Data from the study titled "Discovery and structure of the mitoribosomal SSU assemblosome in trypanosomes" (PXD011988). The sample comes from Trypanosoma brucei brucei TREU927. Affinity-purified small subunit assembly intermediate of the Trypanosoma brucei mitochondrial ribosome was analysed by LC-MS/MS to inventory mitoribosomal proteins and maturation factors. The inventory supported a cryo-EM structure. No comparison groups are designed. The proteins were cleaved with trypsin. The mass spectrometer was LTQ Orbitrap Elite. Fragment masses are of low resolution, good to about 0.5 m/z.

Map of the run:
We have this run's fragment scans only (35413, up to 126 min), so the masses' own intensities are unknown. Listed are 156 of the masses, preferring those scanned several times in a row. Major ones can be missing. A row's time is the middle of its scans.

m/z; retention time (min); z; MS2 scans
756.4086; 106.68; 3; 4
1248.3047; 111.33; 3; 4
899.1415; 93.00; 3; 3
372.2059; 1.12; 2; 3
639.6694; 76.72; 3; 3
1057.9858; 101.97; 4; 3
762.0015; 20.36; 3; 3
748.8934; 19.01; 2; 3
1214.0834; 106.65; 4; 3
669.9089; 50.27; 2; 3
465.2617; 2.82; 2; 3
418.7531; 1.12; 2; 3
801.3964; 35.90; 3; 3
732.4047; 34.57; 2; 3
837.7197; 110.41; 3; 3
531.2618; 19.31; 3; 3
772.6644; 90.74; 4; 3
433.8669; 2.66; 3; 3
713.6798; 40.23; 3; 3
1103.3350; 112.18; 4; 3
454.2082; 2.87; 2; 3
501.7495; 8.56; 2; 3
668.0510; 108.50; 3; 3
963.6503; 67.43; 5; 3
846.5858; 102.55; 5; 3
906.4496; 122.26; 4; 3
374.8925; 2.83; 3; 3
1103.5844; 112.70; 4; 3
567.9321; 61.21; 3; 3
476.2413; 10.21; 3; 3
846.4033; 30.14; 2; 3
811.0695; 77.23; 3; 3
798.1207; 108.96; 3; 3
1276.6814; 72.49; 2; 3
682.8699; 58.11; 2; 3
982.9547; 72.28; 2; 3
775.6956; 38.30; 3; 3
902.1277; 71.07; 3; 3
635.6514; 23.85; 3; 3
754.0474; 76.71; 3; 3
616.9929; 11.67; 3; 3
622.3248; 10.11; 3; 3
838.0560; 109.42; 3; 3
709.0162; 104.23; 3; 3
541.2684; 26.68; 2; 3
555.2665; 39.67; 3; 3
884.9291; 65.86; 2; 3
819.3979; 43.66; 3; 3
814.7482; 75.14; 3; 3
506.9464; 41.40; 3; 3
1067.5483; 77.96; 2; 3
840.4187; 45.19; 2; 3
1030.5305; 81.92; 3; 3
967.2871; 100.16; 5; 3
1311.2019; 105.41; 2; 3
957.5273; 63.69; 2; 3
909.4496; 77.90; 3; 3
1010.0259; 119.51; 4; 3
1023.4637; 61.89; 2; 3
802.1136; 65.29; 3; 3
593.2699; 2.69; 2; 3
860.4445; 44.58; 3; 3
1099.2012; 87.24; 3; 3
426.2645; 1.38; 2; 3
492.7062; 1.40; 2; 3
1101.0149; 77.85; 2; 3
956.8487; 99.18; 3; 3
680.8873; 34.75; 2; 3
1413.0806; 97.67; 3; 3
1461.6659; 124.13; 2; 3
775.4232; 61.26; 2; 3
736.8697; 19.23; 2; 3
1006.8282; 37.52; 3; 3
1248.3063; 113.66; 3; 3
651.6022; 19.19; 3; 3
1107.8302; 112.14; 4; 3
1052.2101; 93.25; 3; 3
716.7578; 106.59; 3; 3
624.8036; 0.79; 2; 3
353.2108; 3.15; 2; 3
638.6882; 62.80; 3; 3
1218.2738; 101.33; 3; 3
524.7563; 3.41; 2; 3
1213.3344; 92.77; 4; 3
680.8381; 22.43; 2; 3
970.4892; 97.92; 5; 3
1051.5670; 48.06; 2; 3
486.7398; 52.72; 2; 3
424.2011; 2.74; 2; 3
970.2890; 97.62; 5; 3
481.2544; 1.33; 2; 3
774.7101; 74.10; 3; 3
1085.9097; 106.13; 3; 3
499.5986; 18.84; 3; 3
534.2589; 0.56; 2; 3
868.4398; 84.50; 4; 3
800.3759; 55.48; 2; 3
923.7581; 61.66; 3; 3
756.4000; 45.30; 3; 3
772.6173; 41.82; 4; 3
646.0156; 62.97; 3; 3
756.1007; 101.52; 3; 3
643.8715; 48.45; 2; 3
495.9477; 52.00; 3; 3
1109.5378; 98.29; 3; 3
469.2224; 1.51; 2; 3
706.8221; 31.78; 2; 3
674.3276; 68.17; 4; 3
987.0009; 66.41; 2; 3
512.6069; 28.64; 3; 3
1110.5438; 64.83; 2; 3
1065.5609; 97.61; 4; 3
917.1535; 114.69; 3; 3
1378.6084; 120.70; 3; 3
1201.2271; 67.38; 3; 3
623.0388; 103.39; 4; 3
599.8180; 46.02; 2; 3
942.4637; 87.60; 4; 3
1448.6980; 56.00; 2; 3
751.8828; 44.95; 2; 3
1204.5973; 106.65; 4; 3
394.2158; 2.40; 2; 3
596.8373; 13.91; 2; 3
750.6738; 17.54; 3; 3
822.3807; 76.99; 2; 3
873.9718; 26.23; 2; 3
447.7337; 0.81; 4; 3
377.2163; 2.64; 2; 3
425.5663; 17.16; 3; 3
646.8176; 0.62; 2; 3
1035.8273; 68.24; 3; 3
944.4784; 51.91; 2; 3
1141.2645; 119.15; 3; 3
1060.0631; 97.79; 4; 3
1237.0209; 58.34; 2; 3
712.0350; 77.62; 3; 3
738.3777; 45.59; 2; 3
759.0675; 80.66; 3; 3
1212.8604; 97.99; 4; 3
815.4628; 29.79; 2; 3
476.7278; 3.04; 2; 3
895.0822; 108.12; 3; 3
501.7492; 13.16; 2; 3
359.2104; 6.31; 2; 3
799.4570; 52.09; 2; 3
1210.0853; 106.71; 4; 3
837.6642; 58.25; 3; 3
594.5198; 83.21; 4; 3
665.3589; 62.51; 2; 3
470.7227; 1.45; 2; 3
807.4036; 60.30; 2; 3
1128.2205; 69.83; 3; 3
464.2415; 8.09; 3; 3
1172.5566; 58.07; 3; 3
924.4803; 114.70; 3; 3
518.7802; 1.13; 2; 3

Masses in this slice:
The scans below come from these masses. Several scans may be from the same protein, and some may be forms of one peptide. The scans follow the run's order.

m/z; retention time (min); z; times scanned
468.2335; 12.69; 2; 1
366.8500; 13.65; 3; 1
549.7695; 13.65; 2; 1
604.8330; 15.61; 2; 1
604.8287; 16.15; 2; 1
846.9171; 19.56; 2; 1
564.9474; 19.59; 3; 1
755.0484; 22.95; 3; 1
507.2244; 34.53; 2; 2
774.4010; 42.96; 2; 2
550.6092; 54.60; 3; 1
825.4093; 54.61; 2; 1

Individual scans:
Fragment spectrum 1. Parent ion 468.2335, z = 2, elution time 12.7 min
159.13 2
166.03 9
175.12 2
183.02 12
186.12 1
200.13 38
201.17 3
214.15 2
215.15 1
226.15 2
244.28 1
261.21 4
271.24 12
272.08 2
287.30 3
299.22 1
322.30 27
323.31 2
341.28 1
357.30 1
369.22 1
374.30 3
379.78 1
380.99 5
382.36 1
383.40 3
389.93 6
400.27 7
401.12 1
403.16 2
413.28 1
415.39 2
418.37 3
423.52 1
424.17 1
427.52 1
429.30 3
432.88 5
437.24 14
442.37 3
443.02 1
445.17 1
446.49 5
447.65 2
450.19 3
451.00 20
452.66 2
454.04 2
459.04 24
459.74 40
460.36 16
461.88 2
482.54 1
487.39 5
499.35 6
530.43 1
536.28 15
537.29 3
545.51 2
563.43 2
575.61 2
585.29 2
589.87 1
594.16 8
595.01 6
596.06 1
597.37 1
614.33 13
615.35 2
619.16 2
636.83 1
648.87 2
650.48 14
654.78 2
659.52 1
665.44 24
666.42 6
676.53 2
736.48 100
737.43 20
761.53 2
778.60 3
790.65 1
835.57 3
Peaks accounted for: y6 = 736.48; b2 = 200.13; y2 = 322.30; y5 = 665.44; y6 isotope = 737.43; y4 = 536.28; y3 = 437.24; b6 = 614.33; b2-NH3 = 183.02; b3 = 271.24; b4 = 400.27; b5 = 499.35; y5 isotope = 666.42; y7++ = 432.88; y4 isotope = 537.29; b6 isotope = 615.35; b7 = 761.53; b4 isotope = 401.12
Call: AQAEVDFR - near certain

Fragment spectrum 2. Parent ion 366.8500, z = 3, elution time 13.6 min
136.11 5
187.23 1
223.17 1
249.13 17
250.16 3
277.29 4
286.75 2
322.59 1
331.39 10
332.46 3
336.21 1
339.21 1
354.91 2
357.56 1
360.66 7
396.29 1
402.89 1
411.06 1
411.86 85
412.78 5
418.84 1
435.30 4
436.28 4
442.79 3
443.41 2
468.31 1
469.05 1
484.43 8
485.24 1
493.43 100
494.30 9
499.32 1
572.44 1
Peaks accounted for: y7++ = 493.43; y6++ = 411.86; a2 = 249.13; y7-H2O++ = 484.43; imm Y = 136.11; b2 = 277.29; y3 = 435.30
Call: LYSYHRPY - near certain

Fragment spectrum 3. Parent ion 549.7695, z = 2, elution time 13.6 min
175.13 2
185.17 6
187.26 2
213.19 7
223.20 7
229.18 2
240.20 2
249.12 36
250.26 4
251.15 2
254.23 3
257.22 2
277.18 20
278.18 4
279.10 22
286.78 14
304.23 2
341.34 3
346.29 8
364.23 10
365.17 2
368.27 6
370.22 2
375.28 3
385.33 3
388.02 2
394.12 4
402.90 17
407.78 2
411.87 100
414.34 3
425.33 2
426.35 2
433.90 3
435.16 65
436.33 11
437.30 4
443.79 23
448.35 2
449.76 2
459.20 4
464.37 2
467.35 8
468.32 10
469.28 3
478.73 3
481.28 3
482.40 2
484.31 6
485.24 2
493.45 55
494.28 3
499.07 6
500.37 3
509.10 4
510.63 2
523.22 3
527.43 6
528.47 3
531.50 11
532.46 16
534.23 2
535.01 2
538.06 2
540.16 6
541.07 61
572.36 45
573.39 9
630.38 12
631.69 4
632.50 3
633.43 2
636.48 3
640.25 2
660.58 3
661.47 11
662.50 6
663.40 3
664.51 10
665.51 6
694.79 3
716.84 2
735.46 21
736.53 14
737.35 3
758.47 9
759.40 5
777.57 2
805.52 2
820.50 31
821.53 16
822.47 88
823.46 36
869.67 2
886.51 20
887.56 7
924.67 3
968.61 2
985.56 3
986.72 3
Same neutral mass as scan 2, in a different charge state and at about the same time. The peaks in common include that scan's b2, y3, y6++ and y7++.
Peaks accounted for: y6++ = 411.87; y6 = 822.47; y3 = 435.16; parent-H2O++ = 541.07; y7++ = 493.45; y4 = 572.36; a2 = 249.12; y6 isotope = 823.46; b6 = 820.50; y2 = 279.10; y5 = 735.46; b2 = 277.18; y6-H2O++ = 402.90; b6 isotope = 821.53; y4++ = 286.78; y3 isotope = 436.33; b5 = 664.51; b3 = 364.23; y4 isotope = 573.39; b3-H2O = 346.29; b5 isotope = 665.51; b4 = 527.43; y7 = 985.56; y6-NH3 = 805.52; b3 isotope = 365.17
Call: LYSYHRPY - near certain

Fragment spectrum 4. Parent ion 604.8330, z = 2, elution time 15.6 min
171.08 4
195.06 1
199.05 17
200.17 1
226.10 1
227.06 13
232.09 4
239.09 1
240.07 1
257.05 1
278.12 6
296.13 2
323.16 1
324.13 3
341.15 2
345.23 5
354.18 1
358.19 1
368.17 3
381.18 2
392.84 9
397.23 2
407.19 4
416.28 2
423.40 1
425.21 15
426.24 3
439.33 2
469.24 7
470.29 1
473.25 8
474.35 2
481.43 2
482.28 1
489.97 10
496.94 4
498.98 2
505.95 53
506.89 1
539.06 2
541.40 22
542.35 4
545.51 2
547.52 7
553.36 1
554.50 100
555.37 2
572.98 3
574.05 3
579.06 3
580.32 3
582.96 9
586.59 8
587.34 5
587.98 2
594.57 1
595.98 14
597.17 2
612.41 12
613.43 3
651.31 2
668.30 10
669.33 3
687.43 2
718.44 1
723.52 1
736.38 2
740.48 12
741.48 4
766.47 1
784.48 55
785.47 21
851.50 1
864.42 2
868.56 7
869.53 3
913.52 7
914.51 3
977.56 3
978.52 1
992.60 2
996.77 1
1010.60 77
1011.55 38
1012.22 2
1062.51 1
Peaks accounted for: y11++ = 554.50; y10 = 1010.60; y8 = 784.48; y10++ = 505.95; y10 isotope = 1011.55; y8 isotope = 785.47; b2 = 199.05; b4 = 425.21; parent-H2O++ = 595.98; y8++ = 392.84; y5 = 473.25; y9 = 913.52; b3-H2O = 278.12; a2 = 171.08; b4-H2O = 407.19; y9 isotope = 914.51; b4 isotope = 426.24; b7 = 736.38; y4 = 416.28; a4 = 397.23; y5 isotope = 474.35
Call: TPPEPTLGPTAK - very likely

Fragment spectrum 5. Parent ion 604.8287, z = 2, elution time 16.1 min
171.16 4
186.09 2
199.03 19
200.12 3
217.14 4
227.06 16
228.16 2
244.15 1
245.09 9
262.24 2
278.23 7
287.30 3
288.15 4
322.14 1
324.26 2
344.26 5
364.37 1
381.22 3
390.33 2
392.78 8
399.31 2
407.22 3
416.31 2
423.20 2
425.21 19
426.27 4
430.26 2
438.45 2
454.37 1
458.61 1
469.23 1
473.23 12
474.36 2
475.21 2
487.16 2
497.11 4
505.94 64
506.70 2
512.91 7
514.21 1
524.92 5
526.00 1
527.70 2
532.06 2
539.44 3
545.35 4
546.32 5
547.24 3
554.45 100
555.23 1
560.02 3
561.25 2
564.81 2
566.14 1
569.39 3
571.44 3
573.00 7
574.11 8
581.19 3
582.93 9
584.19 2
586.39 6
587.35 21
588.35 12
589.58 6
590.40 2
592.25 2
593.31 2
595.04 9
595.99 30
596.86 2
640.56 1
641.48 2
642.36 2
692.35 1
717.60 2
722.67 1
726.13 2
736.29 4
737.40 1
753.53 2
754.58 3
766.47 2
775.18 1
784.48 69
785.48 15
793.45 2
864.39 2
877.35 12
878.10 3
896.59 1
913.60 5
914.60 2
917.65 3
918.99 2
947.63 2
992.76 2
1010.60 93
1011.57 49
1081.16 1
Same precursor as scan 4. The peaks in common include that scan's b7, y5, y8, y8++, y9, y10, y10++ and y11++.
Peaks accounted for: y11++ = 554.45; y10 = 1010.60; y8 = 784.48; y10++ = 505.94; y10 isotope = 1011.57; parent-H2O++ = 595.99; b2 = 199.03; b4 = 425.21; y8 isotope = 785.48; y5 = 473.23; y8++ = 392.78; b3-H2O = 278.23; y6 = 586.39; y9 = 913.60; y7++ = 344.26; a2 = 171.16; b7 = 736.29; b4 isotope = 426.27; y6-NH3 = 569.39; b4-H2O = 407.22; y9 isotope = 914.60; y5 isotope = 474.36; b7 isotope = 737.40
Call: TPPEPTLGPTAK - near certain

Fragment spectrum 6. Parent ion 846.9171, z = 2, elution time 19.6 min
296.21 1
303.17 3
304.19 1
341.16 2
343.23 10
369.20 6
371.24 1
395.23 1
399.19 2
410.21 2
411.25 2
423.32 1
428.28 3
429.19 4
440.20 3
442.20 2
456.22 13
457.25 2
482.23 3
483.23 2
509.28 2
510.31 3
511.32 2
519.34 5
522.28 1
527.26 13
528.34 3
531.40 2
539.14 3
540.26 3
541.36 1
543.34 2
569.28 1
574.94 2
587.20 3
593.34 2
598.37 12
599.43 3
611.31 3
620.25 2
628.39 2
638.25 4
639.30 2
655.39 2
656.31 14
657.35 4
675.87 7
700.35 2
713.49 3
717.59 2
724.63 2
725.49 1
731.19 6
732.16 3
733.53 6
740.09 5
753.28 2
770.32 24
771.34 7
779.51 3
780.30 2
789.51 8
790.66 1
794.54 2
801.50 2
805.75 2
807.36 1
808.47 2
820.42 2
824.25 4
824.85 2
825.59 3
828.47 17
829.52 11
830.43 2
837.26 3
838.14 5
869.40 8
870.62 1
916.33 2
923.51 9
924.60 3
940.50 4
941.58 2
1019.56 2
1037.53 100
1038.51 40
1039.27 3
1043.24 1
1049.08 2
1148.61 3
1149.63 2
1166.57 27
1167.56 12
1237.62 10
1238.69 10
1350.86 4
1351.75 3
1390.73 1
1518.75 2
Peaks accounted for: y10 = 1037.53; y10 isotope = 1038.51; y11 or b12 = 1166.57; y7 = 770.32; b6 = 656.31; y4 or b5 = 527.26; b4 = 456.22; y5 = 598.37; b3 = 343.23; y12 = 1237.62; y12 isotope = 1238.69; b9 = 923.51; y15++ = 789.51; y8 = 869.40; y7 isotope = 771.34; y13++ = 675.87; y10++ = 519.34; y9 = 940.50; b6-H2O = 638.25; b6 isotope = 657.35; y5 isotope = 599.43; y3 = 440.20; y2 = 303.17; b9 isotope = 924.60; a4 = 428.28; y10-H2O = 1019.56; b15 = 1518.75; y9 isotope = 941.58; b4 isotope = 457.25
Call: DVQLAEPAVGDASHQR - near certain

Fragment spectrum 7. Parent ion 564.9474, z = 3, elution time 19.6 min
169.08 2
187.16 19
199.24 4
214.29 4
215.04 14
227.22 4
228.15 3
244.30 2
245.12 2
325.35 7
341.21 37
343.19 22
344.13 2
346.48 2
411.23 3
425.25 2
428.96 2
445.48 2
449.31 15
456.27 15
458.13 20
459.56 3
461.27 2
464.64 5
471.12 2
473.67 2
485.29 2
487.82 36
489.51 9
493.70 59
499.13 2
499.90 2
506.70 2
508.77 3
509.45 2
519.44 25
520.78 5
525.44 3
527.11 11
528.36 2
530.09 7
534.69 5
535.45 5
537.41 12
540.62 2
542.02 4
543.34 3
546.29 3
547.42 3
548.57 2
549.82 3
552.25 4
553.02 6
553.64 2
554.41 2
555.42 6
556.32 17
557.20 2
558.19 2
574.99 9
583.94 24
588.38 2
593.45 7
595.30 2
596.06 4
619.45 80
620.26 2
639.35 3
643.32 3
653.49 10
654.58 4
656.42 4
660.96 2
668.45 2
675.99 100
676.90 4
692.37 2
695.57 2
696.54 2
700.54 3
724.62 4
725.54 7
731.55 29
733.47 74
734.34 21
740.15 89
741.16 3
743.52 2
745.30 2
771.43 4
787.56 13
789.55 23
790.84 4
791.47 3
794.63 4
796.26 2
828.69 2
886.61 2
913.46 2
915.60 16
The same neutral mass as scan 6, in a different charge state and at about the same time. Shared peaks include scan 6's b3, b4, b6, y10++, y13++ and y15++.
Peaks accounted for: y13++ = 675.99; y14++ = 740.15; y12++ = 619.45; y14+++ = 493.70; y10++ = 519.44; y11++ or b12++ = 583.94; y15++ = 789.55; b3 = 343.19; a2 = 187.16; b4 = 456.27; b2 = 215.04; y4 or b5 = 527.11; b12-H2O++ or y11-H2O++ = 574.99; b6 = 656.42
Call: DVQLAEPAVGDASHQR - near certain

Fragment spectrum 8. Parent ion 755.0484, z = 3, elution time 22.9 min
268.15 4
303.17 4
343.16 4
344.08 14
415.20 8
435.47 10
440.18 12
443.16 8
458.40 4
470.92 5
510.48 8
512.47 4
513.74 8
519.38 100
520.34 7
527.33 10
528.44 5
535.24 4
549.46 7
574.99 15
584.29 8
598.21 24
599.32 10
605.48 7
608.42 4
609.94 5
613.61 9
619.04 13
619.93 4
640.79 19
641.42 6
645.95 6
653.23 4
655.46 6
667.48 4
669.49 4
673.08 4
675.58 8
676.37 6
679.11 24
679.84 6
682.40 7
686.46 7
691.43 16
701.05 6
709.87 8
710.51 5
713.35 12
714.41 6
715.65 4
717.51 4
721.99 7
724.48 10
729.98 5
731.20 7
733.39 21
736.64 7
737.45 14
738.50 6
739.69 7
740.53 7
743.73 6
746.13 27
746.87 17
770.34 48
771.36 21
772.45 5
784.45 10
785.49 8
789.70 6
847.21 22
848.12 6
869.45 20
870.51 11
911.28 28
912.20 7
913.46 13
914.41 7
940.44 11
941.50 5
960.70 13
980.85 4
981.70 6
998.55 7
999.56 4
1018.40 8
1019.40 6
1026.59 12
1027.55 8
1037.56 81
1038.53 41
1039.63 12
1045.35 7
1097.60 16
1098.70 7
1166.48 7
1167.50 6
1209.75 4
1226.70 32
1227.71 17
Against scan 7, this peptide measures about 570.30 Da heavier. Recurring here: that scan's y10++. Moved by the same mass, divided by the ion's charge: scan 7's b3 to 913.46 (b8 here), b4 to 1026.59 (b9 here), b6 to 1226.70 (b11 here), y13++ to 960.70 (y18++ here).
Peaks accounted for: y10++ = 519.38; y10 = 1037.56; y7 = 770.34; y10 isotope = 1038.53; b11 = 1226.70; y17++ = 911.28; y19+++ = 679.11; y5 = 598.21; y16++ = 847.21; y7 isotope = 771.36; y8 = 869.45; y18+++ = 640.79; b11 isotope = 1227.71; b10 = 1097.60; b3 = 344.08; b8 = 913.46; y18++ = 960.70; y3 = 440.18; y6 = 713.35; b9 = 1026.59; y9 = 940.44; y8 isotope = 870.51; y8++ = 435.47; y5 isotope = 599.32; y4 = 527.33; b9++ = 513.74; b4 = 443.16; y19++ = 1018.40; b9 isotope = 1027.55; y11 = 1166.48; b6 = 686.46; b10++ = 549.46; b10 isotope = 1098.70; b8 isotope = 914.41; y6 isotope = 714.41; y11 isotope = 1167.50; y9 isotope = 941.50; y4 isotope = 528.44; y2 = 303.17
Call: VEDVKDVQLAEPAVGDASHQR - near certain

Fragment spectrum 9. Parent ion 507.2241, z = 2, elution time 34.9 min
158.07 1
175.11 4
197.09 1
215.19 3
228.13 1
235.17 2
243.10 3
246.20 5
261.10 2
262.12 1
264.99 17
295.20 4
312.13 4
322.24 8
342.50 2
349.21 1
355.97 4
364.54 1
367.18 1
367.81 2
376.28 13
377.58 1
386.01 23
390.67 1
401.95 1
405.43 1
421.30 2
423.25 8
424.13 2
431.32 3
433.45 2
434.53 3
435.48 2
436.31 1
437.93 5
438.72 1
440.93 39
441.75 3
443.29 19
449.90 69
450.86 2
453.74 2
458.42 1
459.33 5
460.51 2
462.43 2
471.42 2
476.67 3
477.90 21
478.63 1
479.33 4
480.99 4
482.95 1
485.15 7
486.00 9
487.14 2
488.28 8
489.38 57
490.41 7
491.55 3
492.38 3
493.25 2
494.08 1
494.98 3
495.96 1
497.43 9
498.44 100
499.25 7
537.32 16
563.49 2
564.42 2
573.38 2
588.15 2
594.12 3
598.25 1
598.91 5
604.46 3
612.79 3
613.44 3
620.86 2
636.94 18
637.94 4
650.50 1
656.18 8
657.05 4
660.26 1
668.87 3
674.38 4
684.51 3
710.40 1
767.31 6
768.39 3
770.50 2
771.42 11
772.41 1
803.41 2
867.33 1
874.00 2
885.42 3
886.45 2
Peaks accounted for: none
Call: unidentified

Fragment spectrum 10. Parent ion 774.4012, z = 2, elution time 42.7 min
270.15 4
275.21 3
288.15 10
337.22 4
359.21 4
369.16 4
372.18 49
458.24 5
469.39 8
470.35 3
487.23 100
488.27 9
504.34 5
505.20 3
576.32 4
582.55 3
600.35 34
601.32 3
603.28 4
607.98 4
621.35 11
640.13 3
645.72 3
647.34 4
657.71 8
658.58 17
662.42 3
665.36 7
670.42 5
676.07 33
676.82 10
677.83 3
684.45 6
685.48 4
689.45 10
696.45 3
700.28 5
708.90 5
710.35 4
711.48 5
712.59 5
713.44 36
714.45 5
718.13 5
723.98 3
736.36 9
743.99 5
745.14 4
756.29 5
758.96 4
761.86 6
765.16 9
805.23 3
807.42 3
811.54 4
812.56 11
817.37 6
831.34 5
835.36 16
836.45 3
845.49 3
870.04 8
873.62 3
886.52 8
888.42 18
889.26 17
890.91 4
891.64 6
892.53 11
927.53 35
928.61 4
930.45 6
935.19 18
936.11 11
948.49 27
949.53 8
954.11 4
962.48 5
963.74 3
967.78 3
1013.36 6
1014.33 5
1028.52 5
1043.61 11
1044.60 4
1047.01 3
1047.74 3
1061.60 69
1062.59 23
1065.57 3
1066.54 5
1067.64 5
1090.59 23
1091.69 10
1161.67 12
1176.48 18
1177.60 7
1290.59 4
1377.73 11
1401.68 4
Peaks accounted for: y4 = 487.23; b10 = 1061.60; y3 = 372.18; y6 = 713.44; y8 = 927.53; y5 = 600.35; b9 = 948.49; b10 isotope = 1062.59; y9 = 1090.59; b11 = 1176.48; b8 = 835.36; y10 = 1161.67; y7 = 812.56; b10-H2O = 1043.61; b6 = 621.35; y12 = 1377.73; y9 isotope = 1091.69; y12++ = 689.45; y4 isotope = 488.27; b7 = 736.36; b9 isotope = 949.53; b11 isotope = 1177.60; b9-H2O = 930.45; b8-H2O = 817.37; y6 isotope = 714.45; b5 = 458.24; y8 isotope = 928.61; b4-H2O = 369.16; b13 = 1401.68; b10-H2O isotope = 1044.60; a4 = 359.21; b6-H2O = 603.28; y11 = 1290.59; y6-NH3 = 696.45; y2 = 275.21; a8 = 807.42; y5 isotope = 601.32; b8 isotope = 836.45
Call: AVSEAYDVLIDPQK - near certain

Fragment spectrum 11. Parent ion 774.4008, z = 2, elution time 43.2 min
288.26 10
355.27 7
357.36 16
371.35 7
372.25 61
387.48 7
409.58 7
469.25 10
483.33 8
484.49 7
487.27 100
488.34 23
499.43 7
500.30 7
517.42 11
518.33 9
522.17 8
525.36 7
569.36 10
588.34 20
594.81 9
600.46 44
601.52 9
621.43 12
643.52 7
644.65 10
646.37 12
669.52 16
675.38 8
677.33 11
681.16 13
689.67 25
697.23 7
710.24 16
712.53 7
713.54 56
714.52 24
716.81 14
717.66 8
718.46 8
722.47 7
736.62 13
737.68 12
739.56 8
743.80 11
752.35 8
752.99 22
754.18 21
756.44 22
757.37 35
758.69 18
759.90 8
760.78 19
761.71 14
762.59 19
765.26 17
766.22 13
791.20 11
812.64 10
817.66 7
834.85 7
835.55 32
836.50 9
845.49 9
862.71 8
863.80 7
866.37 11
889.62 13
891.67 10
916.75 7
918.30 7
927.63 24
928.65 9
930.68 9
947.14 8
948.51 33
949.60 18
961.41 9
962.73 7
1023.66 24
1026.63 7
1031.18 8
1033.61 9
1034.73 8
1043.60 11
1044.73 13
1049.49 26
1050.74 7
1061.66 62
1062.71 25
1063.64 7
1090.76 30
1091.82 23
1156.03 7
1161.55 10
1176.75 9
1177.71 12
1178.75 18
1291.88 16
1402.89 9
The same precursor as scan 10. The peaks in common include scan 10's y4, y5, y6, y7, y8, y9, y10 and y12++.
Peaks accounted for: y4 = 487.27; b10 = 1061.66; y3 = 372.25; y6 = 713.54; y5 = 600.46; b9 = 948.51; b8 = 835.55; y9 = 1090.76; b10 isotope = 1062.71; y12++ = 689.67; y8 = 927.63; y6 isotope = 714.52; y9 isotope = 1091.82; y4 isotope = 488.34; b9 isotope = 949.60; b7 = 736.62; b6 = 621.43; b10-H2O = 1043.60; y10 = 1161.55; y4-H2O = 469.25; y7 = 812.64; b8 isotope = 836.50; y5 isotope = 601.52; b11 = 1176.75; b9-H2O = 930.68; y8 isotope = 928.65; b8-H2O = 817.66; y3-NH3 = 355.27; b4 = 387.48
Call: AVSEAYDVLIDPQK - near certain

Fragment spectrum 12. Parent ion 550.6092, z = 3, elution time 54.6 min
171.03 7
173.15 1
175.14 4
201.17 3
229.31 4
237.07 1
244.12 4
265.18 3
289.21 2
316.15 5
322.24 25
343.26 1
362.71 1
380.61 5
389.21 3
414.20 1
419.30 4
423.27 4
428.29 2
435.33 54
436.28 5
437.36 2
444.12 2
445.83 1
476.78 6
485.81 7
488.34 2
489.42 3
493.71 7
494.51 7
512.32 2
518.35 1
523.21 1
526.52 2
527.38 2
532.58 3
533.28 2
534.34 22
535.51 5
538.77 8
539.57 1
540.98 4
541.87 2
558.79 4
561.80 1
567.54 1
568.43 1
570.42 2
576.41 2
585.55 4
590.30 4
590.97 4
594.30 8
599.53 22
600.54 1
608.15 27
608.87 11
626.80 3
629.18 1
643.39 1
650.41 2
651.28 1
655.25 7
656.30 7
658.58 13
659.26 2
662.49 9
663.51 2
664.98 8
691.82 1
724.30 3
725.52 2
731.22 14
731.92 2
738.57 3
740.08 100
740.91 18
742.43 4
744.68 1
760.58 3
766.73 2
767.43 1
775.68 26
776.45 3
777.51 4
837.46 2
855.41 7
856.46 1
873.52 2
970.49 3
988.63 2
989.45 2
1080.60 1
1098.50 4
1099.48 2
Peaks accounted for: y3 = 435.33; b11++ = 608.15; y2 = 322.24; y4 = 534.34; b11-H2O++ = 599.53; y5 = 662.49; b12++ = 664.98; y3 isotope = 436.28; y4 isotope = 535.51; b10++ = 558.79; y6 = 777.51; y1 = 175.14; y8++ = 489.42; b13++ = 738.57; b2 = 201.17; b9 = 988.63; y5 isotope = 663.51
Call: EAFHGMSLDQVLFR - near certain

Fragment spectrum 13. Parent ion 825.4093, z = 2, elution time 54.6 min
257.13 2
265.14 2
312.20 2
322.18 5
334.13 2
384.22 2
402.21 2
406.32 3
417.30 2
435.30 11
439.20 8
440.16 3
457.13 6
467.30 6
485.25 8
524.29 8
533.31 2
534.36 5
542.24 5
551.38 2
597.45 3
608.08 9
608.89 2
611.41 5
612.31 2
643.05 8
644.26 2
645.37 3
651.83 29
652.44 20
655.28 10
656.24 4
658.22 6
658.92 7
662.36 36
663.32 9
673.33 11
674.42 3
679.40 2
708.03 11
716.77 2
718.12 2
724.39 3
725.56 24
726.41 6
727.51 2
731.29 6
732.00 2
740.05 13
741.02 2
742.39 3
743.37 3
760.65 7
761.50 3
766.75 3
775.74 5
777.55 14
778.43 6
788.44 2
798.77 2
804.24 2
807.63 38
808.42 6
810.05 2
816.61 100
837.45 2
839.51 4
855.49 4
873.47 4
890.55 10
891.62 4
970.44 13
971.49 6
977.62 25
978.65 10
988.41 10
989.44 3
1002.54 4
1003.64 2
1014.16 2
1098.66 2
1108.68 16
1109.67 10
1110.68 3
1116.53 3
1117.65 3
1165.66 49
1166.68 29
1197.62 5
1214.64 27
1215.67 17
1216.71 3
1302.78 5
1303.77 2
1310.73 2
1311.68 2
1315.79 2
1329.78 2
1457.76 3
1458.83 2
The same neutral mass as scan 12, at another charge and at about the same time. Recurring here: that scan's b9, y2, y3, y4, y5 and y6.
Peaks accounted for: parent-H2O++ = 816.61; y10 = 1165.66; y5 = 662.36; y10 isotope = 1166.68; y11++ = 651.83; y8 = 977.62; y12++ = 725.56; y9 = 1108.68; y6 = 777.55; b9-H2O = 970.44; y3 = 435.30; b6 = 673.33; y9 isotope = 1109.67; y8 isotope = 978.65; b9 = 988.41; y7 = 890.55; b6-H2O = 655.28; y5 isotope = 663.32; b5-H2O = 524.29; b4 = 485.25; y11-H2O++ = 643.05; b4-H2O = 467.30; y6 isotope = 778.43; b9-H2O isotope = 971.49; b11-H2O = 1197.62; y4 = 534.36; y11 = 1302.78; y2 = 322.18; b5 = 542.24; b8-H2O = 855.49; y7 isotope = 891.62; b6-H2O isotope = 656.24; b8 = 873.47; b7-H2O = 742.39; b9 isotope = 989.44; b13-H2O = 1457.76; b6 isotope = 674.42; b10 = 1116.53; y11 isotope = 1303.77; b12-H2O = 1310.73; y3-H2O = 417.30
Call: EAFHGMSLDQVLFR - near certain

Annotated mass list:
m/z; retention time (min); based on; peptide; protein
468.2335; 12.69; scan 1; AQAEVDFR; Chaperone protein DNAJ, putative (Q584Q8)
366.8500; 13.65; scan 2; LYSYHRPY; Chaperone protein DNAJ, putative (Q584Q8)
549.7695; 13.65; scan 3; LYSYHRPY; Chaperone protein DNAJ, putative (Q584Q8)
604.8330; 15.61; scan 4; TPPEPTLGPTAK; Chaperone protein DNAJ, putative (Q584Q8)
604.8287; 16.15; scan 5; TPPEPTLGPTAK; Chaperone protein DNAJ, putative (Q584Q8)
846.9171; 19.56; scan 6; DVQLAEPAVGDASHQR; Chaperone protein DNAJ, putative (Q584Q8)
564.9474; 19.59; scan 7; DVQLAEPAVGDASHQR; Chaperone protein DNAJ, putative (Q584Q8)
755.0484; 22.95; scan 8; VEDVKDVQLAEPAVGDASHQR; Chaperone protein DNAJ, putative (Q584Q8)
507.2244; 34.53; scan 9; unknown; -
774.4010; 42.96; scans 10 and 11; AVSEAYDVLIDPQK; Chaperone protein DNAJ, putative (Q584Q8)
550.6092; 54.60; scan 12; EAFHGMSLDQVLFR; Chaperone protein DNAJ, putative (Q584Q8)
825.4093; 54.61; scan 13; EAFHGMSLDQVLFR; Chaperone protein DNAJ, putative (Q584Q8)

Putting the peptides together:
- Scans 1, 2, 3, 4, 5, 6, 7, 8, 10, 11, 12 and 13: 7 peptides of Chaperone protein DNAJ, putative (Tb06.4M18.1050, Q584Q8). These scans cover residues 124-145, 203-216, 308-340 and 379-386 of its 386 residues.